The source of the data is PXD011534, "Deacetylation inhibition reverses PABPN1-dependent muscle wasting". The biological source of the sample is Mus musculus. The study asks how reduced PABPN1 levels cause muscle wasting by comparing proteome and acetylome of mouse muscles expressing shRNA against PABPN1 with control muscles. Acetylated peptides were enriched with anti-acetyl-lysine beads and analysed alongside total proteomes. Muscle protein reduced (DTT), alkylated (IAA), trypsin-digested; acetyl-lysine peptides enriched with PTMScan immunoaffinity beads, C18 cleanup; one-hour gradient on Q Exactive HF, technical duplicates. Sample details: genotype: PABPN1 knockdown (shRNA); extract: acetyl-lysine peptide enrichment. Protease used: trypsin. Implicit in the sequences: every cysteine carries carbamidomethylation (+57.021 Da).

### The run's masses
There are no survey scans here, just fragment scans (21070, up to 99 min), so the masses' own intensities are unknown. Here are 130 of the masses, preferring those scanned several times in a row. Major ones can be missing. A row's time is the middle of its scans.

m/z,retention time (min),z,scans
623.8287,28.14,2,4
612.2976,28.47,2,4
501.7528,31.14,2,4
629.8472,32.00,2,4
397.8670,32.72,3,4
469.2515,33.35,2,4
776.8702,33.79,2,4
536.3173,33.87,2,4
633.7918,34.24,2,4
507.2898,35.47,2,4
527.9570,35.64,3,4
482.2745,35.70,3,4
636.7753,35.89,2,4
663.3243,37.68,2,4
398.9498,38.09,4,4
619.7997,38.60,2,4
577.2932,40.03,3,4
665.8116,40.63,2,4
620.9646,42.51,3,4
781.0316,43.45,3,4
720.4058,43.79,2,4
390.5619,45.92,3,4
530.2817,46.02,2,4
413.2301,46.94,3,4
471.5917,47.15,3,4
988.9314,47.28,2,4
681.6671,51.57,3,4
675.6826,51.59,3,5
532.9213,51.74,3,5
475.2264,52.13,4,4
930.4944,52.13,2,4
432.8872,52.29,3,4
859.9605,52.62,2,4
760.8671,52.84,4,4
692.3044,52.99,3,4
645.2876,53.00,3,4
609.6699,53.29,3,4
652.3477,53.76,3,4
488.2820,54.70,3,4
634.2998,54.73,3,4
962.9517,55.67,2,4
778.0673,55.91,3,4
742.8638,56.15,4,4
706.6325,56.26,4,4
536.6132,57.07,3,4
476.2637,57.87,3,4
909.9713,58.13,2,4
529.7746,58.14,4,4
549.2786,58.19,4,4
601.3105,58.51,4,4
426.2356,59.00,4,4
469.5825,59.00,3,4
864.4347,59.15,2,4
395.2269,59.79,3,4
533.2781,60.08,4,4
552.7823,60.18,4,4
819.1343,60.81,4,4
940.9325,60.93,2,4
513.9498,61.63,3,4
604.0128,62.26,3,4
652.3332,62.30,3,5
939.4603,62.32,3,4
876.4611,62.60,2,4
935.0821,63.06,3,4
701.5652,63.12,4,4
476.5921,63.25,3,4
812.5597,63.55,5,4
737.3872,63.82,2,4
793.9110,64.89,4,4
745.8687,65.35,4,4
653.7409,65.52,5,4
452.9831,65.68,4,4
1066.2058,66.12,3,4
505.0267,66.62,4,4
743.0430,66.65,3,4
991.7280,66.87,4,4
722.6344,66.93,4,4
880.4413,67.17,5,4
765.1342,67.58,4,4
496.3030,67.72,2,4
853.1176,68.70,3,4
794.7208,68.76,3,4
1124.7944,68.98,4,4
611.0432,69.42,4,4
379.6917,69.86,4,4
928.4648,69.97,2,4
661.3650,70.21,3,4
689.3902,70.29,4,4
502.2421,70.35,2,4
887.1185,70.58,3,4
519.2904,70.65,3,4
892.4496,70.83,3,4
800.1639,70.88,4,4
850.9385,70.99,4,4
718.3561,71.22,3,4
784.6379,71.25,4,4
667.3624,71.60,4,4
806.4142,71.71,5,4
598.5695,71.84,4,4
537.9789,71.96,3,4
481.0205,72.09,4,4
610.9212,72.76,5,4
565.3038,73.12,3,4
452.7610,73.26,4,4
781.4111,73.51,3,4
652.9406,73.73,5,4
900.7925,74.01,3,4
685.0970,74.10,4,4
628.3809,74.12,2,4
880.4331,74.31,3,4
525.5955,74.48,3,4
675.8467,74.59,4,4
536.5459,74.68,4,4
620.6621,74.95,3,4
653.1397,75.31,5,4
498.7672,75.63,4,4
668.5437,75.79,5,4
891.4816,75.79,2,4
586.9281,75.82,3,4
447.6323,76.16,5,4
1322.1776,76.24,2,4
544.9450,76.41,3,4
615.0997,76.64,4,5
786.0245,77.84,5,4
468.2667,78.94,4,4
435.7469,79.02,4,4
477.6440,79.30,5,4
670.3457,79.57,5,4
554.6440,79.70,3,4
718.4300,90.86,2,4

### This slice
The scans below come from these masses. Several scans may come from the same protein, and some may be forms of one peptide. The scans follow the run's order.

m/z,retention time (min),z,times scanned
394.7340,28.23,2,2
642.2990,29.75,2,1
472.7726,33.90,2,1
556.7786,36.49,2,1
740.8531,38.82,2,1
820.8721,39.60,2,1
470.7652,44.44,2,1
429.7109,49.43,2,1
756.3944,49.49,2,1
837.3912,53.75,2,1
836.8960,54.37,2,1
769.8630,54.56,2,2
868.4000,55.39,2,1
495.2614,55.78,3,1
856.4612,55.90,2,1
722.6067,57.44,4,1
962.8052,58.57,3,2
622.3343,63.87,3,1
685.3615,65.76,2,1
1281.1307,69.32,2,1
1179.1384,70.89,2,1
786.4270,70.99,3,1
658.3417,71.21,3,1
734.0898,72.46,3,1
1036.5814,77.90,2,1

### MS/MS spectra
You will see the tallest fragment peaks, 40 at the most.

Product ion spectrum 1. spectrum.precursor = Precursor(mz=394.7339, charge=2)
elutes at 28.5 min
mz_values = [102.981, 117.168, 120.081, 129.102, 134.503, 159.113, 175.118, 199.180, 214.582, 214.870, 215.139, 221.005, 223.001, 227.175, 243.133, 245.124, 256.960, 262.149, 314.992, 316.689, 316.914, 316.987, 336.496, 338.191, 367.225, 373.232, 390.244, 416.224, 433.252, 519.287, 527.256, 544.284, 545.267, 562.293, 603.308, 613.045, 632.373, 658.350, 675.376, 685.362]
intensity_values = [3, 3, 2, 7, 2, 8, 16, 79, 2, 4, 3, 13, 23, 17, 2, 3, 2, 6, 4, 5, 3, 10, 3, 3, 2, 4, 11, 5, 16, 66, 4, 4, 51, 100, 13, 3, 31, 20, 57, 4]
Candidates, best first: {"LLGDKSR": "80%", "another sequence or form": "20%"}
Peak assignments:
y1	175.12
a2	199.18
b2	227.18
y2-17	245.12
y2	262.15
y6^2	338.19
y3	390.24
y5-18	544.28
y5-17	545.27
y5	562.29
y6-17	658.35
y6	675.38

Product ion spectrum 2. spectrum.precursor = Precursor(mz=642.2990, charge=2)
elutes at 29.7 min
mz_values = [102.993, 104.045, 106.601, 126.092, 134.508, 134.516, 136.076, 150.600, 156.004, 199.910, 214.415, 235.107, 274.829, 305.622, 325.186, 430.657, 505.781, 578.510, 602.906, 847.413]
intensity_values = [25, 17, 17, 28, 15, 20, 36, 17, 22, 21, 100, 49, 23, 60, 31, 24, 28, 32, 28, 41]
Candidates, best first: {"YAAMK(+42.01)EGSQEK": "45%", "YAAMKEGSQEK(+42.01)": "15%", "another sequence or form": "40%"}
These differ only in where the modification sits.
Peak assignments (first sequence):
immonium K(ac)-17	126.09
immonium Y	136.08
b2	235.11
y7	847.41

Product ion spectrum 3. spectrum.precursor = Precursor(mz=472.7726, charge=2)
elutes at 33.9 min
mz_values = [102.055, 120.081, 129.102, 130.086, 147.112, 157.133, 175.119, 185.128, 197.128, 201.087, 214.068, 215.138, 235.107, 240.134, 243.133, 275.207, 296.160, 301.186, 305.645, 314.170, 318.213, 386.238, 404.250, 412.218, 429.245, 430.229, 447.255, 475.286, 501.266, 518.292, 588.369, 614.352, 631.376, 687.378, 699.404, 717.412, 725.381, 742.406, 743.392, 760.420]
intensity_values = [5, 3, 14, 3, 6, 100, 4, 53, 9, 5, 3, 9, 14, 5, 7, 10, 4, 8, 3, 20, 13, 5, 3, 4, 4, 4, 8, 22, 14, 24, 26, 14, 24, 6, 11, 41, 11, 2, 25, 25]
Candidates, best first: {"ALEIAEK(+43.01)K": "90%"}
Peak assignments:
immonium E	102.06
y1-18	129.10
y1-17	130.09
y1	147.11
a2	157.13
b2	185.13
int. AE	201.09
int. LE-28	215.14
int. LE	243.13
b3-18	296.16
y2-17	301.19
b3	314.17
y2	318.21
y3-18	429.25
y3-17	430.23
y3	447.26
y4-17	501.27
y4	518.29
y5-17	614.35
y5	631.38
y6-18	742.41
y6-17	743.39
y6	760.42

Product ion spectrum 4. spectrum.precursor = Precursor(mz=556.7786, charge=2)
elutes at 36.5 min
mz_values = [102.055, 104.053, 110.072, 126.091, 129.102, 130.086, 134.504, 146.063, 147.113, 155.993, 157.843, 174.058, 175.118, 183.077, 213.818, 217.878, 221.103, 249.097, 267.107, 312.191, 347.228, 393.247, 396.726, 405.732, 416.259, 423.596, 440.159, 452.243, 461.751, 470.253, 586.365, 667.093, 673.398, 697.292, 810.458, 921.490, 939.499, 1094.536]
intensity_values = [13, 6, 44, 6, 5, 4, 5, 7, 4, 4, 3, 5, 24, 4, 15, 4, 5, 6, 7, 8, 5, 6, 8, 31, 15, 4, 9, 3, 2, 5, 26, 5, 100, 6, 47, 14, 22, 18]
Candidates, best first: {"(+42.01)-MEHSK(+42.01)QIR": "99%"}
Peak assignments:
immonium E	102.06
immonium M	104.05
immonium H	110.07
immonium K(ac)-17	126.09
a1	146.06
b1	174.06
y1	175.12
int. EH-18	249.10
int. EH	267.11
y6-18^2	396.73
y6^2	405.73
y3	416.26
b3	440.16
y7^2	470.25
y4	586.37
y5	673.40
b5	697.29
y6	810.46
y7-18	921.49
y7	939.50

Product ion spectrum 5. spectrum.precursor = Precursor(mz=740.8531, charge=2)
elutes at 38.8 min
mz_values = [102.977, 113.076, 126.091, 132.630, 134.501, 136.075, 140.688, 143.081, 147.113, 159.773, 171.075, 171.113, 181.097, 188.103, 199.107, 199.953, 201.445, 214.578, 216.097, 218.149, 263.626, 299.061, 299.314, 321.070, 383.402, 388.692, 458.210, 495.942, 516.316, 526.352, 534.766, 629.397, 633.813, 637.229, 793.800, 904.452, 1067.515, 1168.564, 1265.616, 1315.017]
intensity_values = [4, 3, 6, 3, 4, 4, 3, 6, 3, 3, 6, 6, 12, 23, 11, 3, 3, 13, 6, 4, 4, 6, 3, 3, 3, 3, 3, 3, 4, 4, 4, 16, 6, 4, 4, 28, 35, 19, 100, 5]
Candidates, best first: {"NTPTYCDLGK(+42.01)AAK": "98%"}
Peak assignments:
immonium K(ac)-17	126.09
immonium Y	136.08
int. AA	143.08
y1	147.11
int. LG	171.11
int. TP-18	181.10
a2	188.10
int. TP	199.11
b2	216.10
y2	218.15
y5	516.32
y6	629.40
int. PTYCD	637.23
y8	904.45
y9	1067.52
y10	1168.56
y11	1265.62

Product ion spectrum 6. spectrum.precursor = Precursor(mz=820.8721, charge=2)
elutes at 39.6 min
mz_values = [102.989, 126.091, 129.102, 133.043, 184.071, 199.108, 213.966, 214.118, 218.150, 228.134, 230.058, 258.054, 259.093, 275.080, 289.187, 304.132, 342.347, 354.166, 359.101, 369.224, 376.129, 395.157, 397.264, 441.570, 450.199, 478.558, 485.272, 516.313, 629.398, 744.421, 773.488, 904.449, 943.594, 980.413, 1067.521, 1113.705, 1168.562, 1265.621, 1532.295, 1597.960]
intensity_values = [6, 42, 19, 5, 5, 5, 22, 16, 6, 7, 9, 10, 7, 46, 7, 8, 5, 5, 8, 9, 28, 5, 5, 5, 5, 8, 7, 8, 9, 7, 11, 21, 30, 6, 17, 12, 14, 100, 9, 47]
Compared with scan 5, the neutral mass is about 160.04 Da heavier. Shared peaks include that scan's y2, y5, y6, y8, y9, y10 and y11. Moved by the same mass: scan 5's b2 to 376.13 (b3 here).
Candidates, best first: {"CNTPTYCDLGK(+42.01)AAK": "99%"}
Peak assignments:
immonium K(ac)-17	126.09
y1-18	129.10
a1	133.04
int. TP	199.11
y2	218.15
int. GK(+42.01)	228.13
b2-17	258.05
b2	275.08
y3	289.19
b3-17	359.10
b3	376.13
y5	516.31
y6	629.40
y7	744.42
y8	904.45
y9	1067.52
y10	1168.56
y11	1265.62

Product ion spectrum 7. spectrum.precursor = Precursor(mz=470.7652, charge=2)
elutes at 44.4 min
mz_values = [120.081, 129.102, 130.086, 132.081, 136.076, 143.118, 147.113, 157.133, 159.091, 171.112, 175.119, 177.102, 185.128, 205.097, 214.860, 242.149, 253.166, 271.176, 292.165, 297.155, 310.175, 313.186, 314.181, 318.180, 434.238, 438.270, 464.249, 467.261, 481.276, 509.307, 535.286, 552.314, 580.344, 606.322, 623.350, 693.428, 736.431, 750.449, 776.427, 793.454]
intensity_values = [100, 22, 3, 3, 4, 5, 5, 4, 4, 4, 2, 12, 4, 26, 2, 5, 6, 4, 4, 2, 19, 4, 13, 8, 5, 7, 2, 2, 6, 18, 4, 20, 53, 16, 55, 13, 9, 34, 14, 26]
Candidates, best first: {"FGIAAK(+43.01)YK": "90%"}
Peak assignments:
immonium F	120.08
y1-18	129.10
y1-17	130.09
immonium Y	136.08
int. GI-28	143.12
y1	147.11
int. IA-28	157.13
int. GI	171.11
a2	177.10
int. IA	185.13
b2	205.10
int. GIA	242.15
y2-18	292.17
y2	310.18
int. GIAA	313.19
int. AAK(+43.01)	314.18
b3	318.18
y3-17	464.25
y3	481.28
y4-17	535.29
y4	552.31
y5-17	606.32
y5	623.35
y6	736.43
y7-17	776.43
y7	793.45

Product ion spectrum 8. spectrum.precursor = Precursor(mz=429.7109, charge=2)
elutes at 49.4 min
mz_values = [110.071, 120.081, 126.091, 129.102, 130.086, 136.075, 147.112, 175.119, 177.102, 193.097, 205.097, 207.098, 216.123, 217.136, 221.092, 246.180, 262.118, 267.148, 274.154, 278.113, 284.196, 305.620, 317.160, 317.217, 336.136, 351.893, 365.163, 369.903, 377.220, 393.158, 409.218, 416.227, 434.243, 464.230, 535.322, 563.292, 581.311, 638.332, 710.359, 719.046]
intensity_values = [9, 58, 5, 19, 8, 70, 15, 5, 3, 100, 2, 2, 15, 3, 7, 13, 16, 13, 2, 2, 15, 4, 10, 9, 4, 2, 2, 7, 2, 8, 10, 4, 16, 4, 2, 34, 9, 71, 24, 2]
Candidates, best first: {"GYGFGMVK": "99%"}
Peak assignments:
immonium F	120.08
y1-18	129.10
y1-17	130.09
immonium Y	136.08
y1	147.11
int. GF-28	177.10
a2	193.10
int. GF	205.10
b2	221.09
y2	246.18
int. GFG	262.12
b3	278.11
int. FGM	336.14
y3	377.22
int. GFGM	393.16
y4	434.24
y5	581.31
y6	638.33

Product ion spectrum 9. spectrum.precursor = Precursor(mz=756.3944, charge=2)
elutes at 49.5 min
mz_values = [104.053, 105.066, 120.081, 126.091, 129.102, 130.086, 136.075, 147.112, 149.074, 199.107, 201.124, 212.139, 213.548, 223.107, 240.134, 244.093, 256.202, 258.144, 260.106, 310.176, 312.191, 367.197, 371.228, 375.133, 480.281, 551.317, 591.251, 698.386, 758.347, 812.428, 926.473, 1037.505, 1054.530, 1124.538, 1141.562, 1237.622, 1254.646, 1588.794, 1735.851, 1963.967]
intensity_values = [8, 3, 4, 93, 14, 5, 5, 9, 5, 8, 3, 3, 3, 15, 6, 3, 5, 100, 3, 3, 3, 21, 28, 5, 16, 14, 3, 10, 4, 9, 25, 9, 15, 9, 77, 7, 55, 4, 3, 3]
Candidates, best first: {"SK(+42.01)LSQNNFALGYK": "99%"}
Peak assignments:
immonium F	120.08
immonium K(ac)-17	126.09
y1-18	129.10
y1-17	130.09
immonium Y	136.08
y1	147.11
int. LS	201.12
b2-18	240.13
b2	258.14
y2	310.18
y3	367.20
b3	371.23
y4	480.28
y5	551.32
y6	698.39
y7	812.43
y8	926.47
y9-17	1037.51
y9	1054.53
y10-17	1124.54
y10	1141.56
y11-17	1237.62
y11	1254.65

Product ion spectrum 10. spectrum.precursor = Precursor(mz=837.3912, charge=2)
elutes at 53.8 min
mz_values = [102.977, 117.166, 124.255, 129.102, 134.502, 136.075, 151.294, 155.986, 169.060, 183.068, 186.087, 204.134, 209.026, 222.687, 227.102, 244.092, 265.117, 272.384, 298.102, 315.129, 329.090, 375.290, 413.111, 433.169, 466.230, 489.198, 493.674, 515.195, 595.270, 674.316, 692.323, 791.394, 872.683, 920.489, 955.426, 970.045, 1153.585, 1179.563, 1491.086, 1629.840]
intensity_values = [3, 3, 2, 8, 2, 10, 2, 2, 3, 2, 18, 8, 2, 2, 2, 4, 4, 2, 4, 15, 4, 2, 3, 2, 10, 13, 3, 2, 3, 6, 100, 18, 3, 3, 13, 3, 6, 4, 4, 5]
Candidates, best first: {"ANEYSFK(+42.01)VPEFDGK selected as M+1": "99%"}
Peak assignments:
y1-18	129.10
immonium Y	136.08
b2-17	169.06
b2	186.09
y2	204.13
int. PE	227.10
int. NE	244.09
b3-17	298.10
b3	315.13
y4	466.23
int. PEFD	489.20
y5	595.27
y6-18	674.32
y6	692.32
y7	791.39

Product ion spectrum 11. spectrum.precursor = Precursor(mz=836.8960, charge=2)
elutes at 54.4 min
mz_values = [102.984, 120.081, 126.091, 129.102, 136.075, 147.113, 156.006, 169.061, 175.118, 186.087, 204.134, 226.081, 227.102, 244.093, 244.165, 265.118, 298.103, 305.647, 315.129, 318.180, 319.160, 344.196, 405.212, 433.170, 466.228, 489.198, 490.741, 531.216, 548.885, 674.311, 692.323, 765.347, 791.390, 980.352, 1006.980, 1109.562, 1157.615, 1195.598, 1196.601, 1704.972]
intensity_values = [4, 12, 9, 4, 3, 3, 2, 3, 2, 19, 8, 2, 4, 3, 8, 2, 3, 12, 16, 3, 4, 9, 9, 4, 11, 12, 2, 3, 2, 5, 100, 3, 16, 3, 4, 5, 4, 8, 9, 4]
Candidates, best first: {"ANEYSFK(+42.01)VPEFDGK": "99%"}
Peak assignments:
immonium F	120.08
immonium K(ac)-17	126.09
y1-18	129.10
immonium Y	136.08
y1	147.11
b2-17	169.06
b2	186.09
y2	204.13
int. NE-18	226.08
int. PE	227.10
int. NE	244.09
b3-17	298.10
b3	315.13
int. FK(+42.01)	318.18
y3	319.16
int. SFK(+42.01)	405.21
y4	466.23
int. PEFD	489.20
y6-18	674.31
y6	692.32
y7	791.39
y10	1195.60
y10 isotope	1196.60

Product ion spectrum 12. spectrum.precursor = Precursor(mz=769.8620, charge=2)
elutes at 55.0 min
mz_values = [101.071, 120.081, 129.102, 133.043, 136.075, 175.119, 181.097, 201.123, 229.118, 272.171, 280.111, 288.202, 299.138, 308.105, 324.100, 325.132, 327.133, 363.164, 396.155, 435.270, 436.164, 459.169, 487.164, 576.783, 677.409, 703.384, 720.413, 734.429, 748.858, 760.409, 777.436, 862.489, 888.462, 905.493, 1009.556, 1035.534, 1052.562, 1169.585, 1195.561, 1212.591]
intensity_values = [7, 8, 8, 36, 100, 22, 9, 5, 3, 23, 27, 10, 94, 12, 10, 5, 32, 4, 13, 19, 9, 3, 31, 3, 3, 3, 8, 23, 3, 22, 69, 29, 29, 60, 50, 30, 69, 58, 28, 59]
Candidates, best first: {"YYCFQGNK(+43.01)FLR": "90%"}
Peak assignments:
immonium Q	101.07
immonium F	120.08
immonium C(cam)	133.04
immonium Y	136.08
y1	175.12
int. CF-28	280.11
y2	288.20
a2	299.14
int. CF	308.11
int. YC	324.10
b2	327.13
y3	435.27
int. CFQ	436.16
a3	459.17
b3	487.16
y5-17	703.38
y5	720.41
y6-17	760.41
y6	777.44
y7-17	888.46
y7	905.49
y8-17	1035.53
y8	1052.56
y9-17	1195.56
y9	1212.59

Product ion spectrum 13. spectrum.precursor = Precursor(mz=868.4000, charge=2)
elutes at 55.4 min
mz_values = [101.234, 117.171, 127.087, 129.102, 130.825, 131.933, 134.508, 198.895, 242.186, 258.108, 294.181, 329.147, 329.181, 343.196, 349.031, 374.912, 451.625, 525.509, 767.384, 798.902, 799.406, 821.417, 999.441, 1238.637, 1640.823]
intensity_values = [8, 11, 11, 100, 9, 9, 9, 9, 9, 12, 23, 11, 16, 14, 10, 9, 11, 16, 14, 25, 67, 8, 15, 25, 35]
Candidates, best first: none found

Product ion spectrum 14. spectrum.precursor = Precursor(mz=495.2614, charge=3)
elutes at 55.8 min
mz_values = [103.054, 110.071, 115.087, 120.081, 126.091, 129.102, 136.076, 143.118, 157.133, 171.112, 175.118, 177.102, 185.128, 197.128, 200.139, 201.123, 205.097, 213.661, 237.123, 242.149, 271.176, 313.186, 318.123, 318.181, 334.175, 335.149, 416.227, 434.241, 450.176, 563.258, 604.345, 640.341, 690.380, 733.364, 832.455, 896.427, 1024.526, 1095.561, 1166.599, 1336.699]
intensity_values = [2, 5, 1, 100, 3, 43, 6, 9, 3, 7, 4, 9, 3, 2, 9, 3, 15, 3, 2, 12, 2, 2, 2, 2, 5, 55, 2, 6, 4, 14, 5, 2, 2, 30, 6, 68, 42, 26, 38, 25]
Against scan 7, the neutral mass is about 543.25 Da heavier. The peaks in common include that scan's b2 and b3. Moved by the same mass: that scan's y3 to 1024.53 (y7 here), y4 to 1095.56 (y8 here), y5 to 1166.60 (y9 here), y7 to 1336.70 (y11 here).
Candidates, best first: {"FGIAAKYK(+42.01)LDCR": "99%"}
Peak assignments:
immonium F	120.08
immonium K(ac)-17	126.09
immonium Y	136.08
immonium K(ac)	143.12
int. IA-28	157.13
int. GI	171.11
y1	175.12
a2	177.10
int. IA	185.13
int. AK	200.14
b2	205.10
int. GIA	242.15
int. AAK	271.18
int. GIAA	313.19
y2-17	318.12
b3	318.18
int. YK(+42.01)	334.18
y2	335.15
int. AAKY	434.24
y3	450.18
y4	563.26
y10^2	640.34
y5	733.36
y6	896.43
y7	1024.53
y8	1095.56
y9	1166.60
y11	1336.70

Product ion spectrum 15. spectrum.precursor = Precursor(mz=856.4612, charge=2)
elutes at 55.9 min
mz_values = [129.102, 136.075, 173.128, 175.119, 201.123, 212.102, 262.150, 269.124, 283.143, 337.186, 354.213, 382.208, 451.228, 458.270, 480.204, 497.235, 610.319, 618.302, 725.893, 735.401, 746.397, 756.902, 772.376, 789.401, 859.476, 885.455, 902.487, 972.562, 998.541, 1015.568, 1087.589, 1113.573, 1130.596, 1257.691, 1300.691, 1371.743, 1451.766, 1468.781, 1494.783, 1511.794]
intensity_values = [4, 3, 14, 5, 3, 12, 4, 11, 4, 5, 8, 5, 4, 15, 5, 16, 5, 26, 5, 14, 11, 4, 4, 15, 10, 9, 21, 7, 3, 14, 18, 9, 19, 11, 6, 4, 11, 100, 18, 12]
Candidates, best first: {"TVPNGLDILK(+43.01)CPVSR": "90%"}
Peak assignments:
a2	173.13
y1	175.12
b2	201.12
int. PN	212.10
y2	262.15
int. PNG	269.12
int. PNGL	382.21
b5-18	451.23
y4	458.27
int. PNGLD	497.24
int. PNGLDI	610.32
y5	618.30
b13^2	725.89
y6-17	772.38
y6	789.40
y7-17	885.46
y7	902.49
y8-17	998.54
y8	1015.57
y9-17	1113.57
y9	1130.60
y11	1300.69
y13	1511.79

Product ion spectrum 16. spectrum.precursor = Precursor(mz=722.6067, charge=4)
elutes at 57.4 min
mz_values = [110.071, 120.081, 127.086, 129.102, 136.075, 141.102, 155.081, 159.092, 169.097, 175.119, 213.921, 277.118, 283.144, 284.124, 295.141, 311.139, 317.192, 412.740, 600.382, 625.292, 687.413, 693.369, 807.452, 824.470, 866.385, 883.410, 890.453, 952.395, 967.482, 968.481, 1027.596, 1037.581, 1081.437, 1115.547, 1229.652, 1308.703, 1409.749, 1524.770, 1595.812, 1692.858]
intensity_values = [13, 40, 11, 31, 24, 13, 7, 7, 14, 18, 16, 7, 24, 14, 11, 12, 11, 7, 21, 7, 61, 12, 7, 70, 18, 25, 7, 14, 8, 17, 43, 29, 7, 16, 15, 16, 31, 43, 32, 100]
Candidates, best first: {"FYTK(+42.01)WNPGASPADTGDVNVHSGIIAAR selected as M+1": "60%", "FYTK(+42.01)WN(+0.98)PGASPADTGDVNVHSGIIAAR": "40%"}
The extra dalton could be deamidation or an isotope peak.
Peak assignments (first sequence):
immonium H	110.07
immonium F	120.08
int. PG-28	127.09
immonium Y	136.08
int. PA-28	141.10
int. PG	155.08
immonium W	159.09
int. PA	169.10
y1	175.12
a2	283.14
int. PAD	284.12
b2	311.14
y3	317.19
y8^2	412.74
y6	600.38
y7	687.41
y8-17	807.45
y8	824.47
y18^2	890.45
y10	1037.58
y13	1308.70
y14	1409.75
y15	1524.77
y16	1595.81
y17	1692.86

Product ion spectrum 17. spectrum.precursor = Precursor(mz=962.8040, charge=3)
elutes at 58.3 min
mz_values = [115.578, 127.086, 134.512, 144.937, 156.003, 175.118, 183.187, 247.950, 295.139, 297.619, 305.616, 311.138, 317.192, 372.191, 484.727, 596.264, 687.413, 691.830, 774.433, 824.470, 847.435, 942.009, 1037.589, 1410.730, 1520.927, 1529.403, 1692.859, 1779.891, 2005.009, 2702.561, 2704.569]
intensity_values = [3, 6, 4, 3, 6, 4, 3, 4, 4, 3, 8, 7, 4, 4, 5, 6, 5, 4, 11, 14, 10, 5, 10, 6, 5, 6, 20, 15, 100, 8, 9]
Candidates, best first: {"FYTK(+42.01)WNPGASPADTGDVNVHSGIIAAR": "90%"}
Peak assignments:
y1	175.12
b2	311.14
y3	317.19
y7	687.41
y8	824.47
y10	1037.59
y17	1692.86
y18	1779.89
y21	2005.01

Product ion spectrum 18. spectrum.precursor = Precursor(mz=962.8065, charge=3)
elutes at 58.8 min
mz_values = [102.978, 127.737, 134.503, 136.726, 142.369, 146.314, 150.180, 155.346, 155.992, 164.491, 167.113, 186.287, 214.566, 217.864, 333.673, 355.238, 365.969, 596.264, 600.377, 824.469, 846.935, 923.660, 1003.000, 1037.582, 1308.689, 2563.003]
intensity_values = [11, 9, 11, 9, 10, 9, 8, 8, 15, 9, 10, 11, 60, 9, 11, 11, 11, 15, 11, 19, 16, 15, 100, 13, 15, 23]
Candidates, best first: {"FYTK(+42.01)WNPGASPADTGDVNVHSGIIAAR": "60%", "another sequence or form": "40%"}
Peak assignments:
y6	600.38
y8	824.47
y17^2	846.94
y21^2	1003.00
y10	1037.58
y13	1308.69

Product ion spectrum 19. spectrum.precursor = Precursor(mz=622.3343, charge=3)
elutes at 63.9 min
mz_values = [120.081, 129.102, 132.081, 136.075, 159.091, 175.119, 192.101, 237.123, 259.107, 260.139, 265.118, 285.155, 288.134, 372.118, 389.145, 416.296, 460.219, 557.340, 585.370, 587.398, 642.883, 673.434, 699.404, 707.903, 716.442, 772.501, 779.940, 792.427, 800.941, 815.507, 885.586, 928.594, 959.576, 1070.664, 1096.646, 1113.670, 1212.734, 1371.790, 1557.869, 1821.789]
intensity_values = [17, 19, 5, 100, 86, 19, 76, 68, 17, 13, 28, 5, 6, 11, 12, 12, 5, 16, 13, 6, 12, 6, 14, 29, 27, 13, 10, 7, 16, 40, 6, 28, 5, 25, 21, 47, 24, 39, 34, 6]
Candidates, best first: {"YTWSDVGQLVEK(+43.01)LKR": "85%", "another sequence or form": "15%"}
Peak assignments:
immonium Y	136.08
immonium W	159.09
y1	175.12
a2	237.12
int. TW-28	260.14
b2	265.12
int. VGQ	285.16
int. TW	288.13
int. WSD	389.15
y3	416.30
y9^2	557.34
y4	587.40
y12^2	707.90
y5	716.44
y13-17^2	792.43
y13^2	800.94
y6	815.51
y7	928.59
y9-17	1096.65
y9	1113.67
y10	1212.73

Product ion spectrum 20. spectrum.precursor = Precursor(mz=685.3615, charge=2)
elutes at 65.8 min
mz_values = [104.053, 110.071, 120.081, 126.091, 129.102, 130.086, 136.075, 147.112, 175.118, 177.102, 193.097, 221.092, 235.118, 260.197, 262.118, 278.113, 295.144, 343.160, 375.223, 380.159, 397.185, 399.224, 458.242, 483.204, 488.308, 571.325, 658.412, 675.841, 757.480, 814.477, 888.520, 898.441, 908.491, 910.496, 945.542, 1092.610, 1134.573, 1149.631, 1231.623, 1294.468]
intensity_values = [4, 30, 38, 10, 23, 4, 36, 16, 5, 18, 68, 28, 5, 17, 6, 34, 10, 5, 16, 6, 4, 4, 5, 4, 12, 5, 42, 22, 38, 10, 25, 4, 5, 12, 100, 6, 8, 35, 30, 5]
Against scan 8, this peptide measures about 511.30 Da heavier. Shared peaks include that scan's b2, b3 and y1. Moved by the same mass: scan 8's y2 to 757.48 (y6 here), y3 to 888.52 (y7 here), y4 to 945.54 (y8 here), y5 to 1092.61 (y9 here), y6 to 1149.63 (y10 here).
Candidates, best first: {"GYGFGMVK(+42.01)IDLK": "99%"}
Peak assignments:
immonium M	104.05
immonium F	120.08
immonium K(ac)-17	126.09
y1-18	129.10
y1-17	130.09
immonium Y	136.08
y1	147.11
a2	193.10
b2	221.09
y2	260.20
int. GFG	262.12
b3	278.11
y3	375.22
int. K(+42.01)ID	399.22
int. GMVK(+42.01)	458.24
y4	488.31
y5	658.41
y6	757.48
y7	888.52
y8	945.54
y9	1092.61
y10	1149.63

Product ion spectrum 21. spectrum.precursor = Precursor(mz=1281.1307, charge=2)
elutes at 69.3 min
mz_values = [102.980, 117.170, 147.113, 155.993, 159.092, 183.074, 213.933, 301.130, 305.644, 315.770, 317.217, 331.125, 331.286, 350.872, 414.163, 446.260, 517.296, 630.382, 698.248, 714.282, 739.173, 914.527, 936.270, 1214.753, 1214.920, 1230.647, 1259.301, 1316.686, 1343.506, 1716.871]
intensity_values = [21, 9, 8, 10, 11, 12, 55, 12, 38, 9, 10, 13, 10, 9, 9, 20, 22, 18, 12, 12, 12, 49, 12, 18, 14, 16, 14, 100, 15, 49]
Candidates, best first: {"WNTDNTLGTEISWENK(+42.01)LAEGLK": "90%"}
Peak assignments:
y1	147.11
immonium W	159.09
b2	301.13
y3	317.22
int. NTD	331.13
y4	446.26
y5	517.30
y6	630.38
b6-18	714.28
y8	914.53
y11	1316.69
y15	1716.87

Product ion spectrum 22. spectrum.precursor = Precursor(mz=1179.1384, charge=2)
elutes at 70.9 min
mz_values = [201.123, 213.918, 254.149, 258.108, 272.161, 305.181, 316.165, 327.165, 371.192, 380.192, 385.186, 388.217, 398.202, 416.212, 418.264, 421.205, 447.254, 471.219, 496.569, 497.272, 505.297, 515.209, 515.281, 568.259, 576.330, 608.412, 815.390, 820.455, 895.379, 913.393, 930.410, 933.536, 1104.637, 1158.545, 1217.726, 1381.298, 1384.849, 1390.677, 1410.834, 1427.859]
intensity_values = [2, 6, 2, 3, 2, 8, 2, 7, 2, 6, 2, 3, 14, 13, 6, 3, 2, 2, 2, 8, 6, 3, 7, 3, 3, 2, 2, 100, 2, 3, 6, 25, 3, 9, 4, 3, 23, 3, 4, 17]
Candidates, best first: {"SGSLAVDNADPILK(+43.01)IPFASIASK": "90%"}
Peak assignments:
int. SL	201.12
int. SLA-18	254.15
int. SLA	272.16
y3	305.18
int. PFA	316.17
b4-18	327.17
a5	388.22
b5-18	398.20
b5	416.21
y4	418.26
b6-18	497.27
y5	505.30
b6	515.28
y6	576.33
int. PILK(+43.01)I	608.41
b9	815.39
y8	820.46
b10-17	913.39
b10	930.41
y9	933.54
y10	1104.64
y11	1217.73
y13-17	1410.83
y13	1427.86

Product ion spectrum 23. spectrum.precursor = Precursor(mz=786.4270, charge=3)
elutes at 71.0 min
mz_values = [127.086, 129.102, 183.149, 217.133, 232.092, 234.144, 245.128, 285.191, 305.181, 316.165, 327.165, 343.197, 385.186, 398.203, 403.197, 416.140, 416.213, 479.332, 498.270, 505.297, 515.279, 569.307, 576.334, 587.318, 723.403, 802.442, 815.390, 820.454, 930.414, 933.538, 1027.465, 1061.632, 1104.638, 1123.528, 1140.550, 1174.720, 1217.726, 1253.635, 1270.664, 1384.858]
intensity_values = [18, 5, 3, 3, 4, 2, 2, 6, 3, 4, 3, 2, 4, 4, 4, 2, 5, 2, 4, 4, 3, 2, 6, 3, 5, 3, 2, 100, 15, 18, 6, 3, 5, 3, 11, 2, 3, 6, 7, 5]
The same neutral mass as scan 22, in a different charge state and at about the same time. The peaks in common include that scan's b10, y3, y5, y6, y8, y9, y10 and y11.
Candidates, best first: {"SGSLAVDNADPILK(+43.01)IPFASIASK": "90%"}
Peak assignments:
y1-18	129.10
int. PF-28	217.13
b3	232.09
y2	234.14
int. PF	245.13
int. LK(+43.01)	285.19
y3	305.18
int. PFA	316.17
b4-18	327.17
int. ASIA	343.20
b5-18	398.20
int. PFAS	403.20
int. DNAD	416.14
b5	416.21
y5	505.30
b6	515.28
y6	576.33
int. PFASIA	587.32
y7	723.40
y8-18	802.44
b9	815.39
y8	820.45
b10	930.41
y9	933.54
b11	1027.47
y10	1104.64
b12-17	1123.53
b12	1140.55
y11	1217.73
b13	1253.64

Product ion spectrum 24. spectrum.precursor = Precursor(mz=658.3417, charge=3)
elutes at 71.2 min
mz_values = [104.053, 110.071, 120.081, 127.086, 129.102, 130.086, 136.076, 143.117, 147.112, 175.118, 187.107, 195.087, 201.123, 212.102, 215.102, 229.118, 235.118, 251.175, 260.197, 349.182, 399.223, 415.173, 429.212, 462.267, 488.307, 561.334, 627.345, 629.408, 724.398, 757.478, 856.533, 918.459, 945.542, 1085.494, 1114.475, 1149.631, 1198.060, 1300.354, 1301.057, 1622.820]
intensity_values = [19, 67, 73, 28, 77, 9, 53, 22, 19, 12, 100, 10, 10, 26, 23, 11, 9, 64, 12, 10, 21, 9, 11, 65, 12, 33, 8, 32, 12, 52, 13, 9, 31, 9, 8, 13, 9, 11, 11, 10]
Relative to scan 20, the neutral mass is about 603.29 Da heavier. Shared peaks include that scan's y1, y2, y4, y6, y8 and y10.
Candidates, best first: {"DVFNKGYGFGMVK(+42.01)IDLK": "95%"}
Peak assignments:
immonium M	104.05
immonium F	120.08
y1-18	129.10
y1-17	130.09
immonium Y	136.08
immonium K(ac)	143.12
y1	147.11
a2	187.11
int. ID-28	201.12
b2	215.10
int. ID	229.12
y2	260.20
int. K(+42.01)ID	399.22
y4	488.31
y6	757.48
y8	945.54
b10	1085.49
y10	1149.63

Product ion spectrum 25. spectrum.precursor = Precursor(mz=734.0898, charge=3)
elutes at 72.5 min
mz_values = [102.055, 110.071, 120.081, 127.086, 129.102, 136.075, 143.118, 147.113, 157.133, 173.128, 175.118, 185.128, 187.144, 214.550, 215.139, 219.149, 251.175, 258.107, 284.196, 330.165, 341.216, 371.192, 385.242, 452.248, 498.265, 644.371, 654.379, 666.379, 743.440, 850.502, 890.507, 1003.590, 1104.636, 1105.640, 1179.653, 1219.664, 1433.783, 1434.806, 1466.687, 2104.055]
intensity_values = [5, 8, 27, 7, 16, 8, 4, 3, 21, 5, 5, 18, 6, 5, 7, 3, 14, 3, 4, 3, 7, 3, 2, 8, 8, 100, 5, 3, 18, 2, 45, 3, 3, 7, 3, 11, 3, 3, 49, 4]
Candidates, best first: {"LAEGLK(+42.01)LTLDTIFVPNTGKK": "99%"}
Peak assignments:
immonium E	102.06
immonium F	120.08
y1-18	129.10
immonium K(ac)	143.12
y1	147.11
a2	157.13
b2	185.13
int. LT-28	187.14
int. LT	215.14
int. AEG	258.11
int. LK(+42.01)	284.20
int. TLD	330.17
int. GLK(+42.01)	341.22
b4	371.19
int. K(+42.01)LT	385.24
int. PNTGK	498.27
y6	644.37
b6	654.38
y7	743.44
b8-18	850.50
y8	890.51
y9	1003.59
y10	1104.64
b11-18	1179.65
y11	1219.66
y13	1433.78

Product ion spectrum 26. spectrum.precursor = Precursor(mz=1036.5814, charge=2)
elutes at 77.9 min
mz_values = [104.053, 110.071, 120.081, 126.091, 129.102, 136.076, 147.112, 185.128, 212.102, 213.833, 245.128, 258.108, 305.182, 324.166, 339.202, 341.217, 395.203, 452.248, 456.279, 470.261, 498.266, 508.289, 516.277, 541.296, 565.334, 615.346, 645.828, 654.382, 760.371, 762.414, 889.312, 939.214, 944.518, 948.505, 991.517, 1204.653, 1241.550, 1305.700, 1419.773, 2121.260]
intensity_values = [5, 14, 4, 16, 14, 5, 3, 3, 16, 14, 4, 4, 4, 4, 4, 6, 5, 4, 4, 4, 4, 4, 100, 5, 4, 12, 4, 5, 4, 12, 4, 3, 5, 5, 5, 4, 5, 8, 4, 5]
Relative to scan 25, the neutral mass is about 128.10 Da lighter. The peaks in common include that scan's b2, b6 and y1. Moved by the same mass: scan 25's y6 to 516.28 (y5 here), y7 to 615.35 (y6 here), y8 to 762.41 (y7 here), y13 to 1305.70 (y12 here).
Candidates, best first: {"LAEGLK(+42.01)LTLDTIFVPNTGK": "98%"}
Peak assignments:
immonium F	120.08
immonium K(ac)-17	126.09
y1-18	129.10
y1	147.11
b2	185.13
int. PN	212.10
int. AEG	258.11
y3	305.18
int. GLK(+42.01)	341.22
int. EGLK(+42.01)	470.26
y5-18	498.27
y5	516.28
y6	615.35
b6	654.38
y7	762.41
y17^2	944.52
y11	1204.65
y12	1305.70

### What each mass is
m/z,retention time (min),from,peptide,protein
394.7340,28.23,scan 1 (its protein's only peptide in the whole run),LLGDKSR (uncertain),"Cnnm3, if the peptide is right (rests on one peptide)"
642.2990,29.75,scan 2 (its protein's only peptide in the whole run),YAAMK(+42.01)EGSQEK (only a guess),"Mmab, if the peptide is right (rests on one peptide)"
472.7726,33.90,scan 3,ALEIAEK(+43.01)K,Agl
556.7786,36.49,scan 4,(+42.01)-MEHSK(+42.01)QIR,Agl
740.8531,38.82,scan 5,NTPTYCDLGK(+42.01)AAK,Vdac3
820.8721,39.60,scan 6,CNTPTYCDLGK(+42.01)AAK,Vdac3
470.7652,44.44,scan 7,FGIAAK(+43.01)YK,Vdac3
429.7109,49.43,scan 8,GYGFGMVK,Vdac3
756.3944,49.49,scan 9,SK(+42.01)LSQNNFALGYK,Vdac3
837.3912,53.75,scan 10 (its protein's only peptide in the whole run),ANEYSFK(+42.01)VPEFDGK selected as M+1,Pdp1 (rests on one peptide)
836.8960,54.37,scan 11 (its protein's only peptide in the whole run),ANEYSFK(+42.01)VPEFDGK,Pdp1 (rests on one peptide)
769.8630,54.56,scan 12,YYCFQGNK(+43.01)FLR,Hpx
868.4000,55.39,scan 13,unassigned,-
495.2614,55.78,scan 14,FGIAAKYK(+42.01)LDCR,Vdac3
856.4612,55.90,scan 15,TVPNGLDILK(+43.01)CPVSR,Agl
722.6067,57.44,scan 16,FYTK(+42.01)WNPGASPADTGDVNVHSGIIAAR selected as M+1 (uncertain),Agl
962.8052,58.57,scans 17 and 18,FYTK(+42.01)WNPGASPADTGDVNVHSGIIAAR,Agl
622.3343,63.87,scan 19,YTWSDVGQLVEK(+43.01)LKR,Agl
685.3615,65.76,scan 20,GYGFGMVK(+42.01)IDLK,Vdac3
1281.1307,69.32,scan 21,WNTDNTLGTEISWENK(+42.01)LAEGLK,Vdac3
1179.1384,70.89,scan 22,SGSLAVDNADPILK(+43.01)IPFASIASK,Agl
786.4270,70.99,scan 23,SGSLAVDNADPILK(+43.01)IPFASIASK,Agl
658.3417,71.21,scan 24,DVFNKGYGFGMVK(+42.01)IDLK,Vdac3
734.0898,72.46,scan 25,LAEGLK(+42.01)LTLDTIFVPNTGKK,Vdac3
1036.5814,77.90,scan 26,LAEGLK(+42.01)LTLDTIFVPNTGK,Vdac3

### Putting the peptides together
- Scans 3, 4, 15, 16, 17, 19, 22 and 23: 6 peptides of Glycogen debranching enzyme (Agl, F8VPN4). These scans cover residues 1-8, 192-206, 676-702, 876-898, 1167-1181 and 1400-1407 of its 1532 residues. Scan 18 may belong here too.
- Scans 5, 6, 7, 8, 9, 14, 20, 21, 24, 25 and 26: 11 peptides of Non-selective voltage-gated ion channel VDAC3 (Vdac3, Q60931). These scans cover residues 2-32, 75-110, 162-174 and 219-230 of its 283 residues.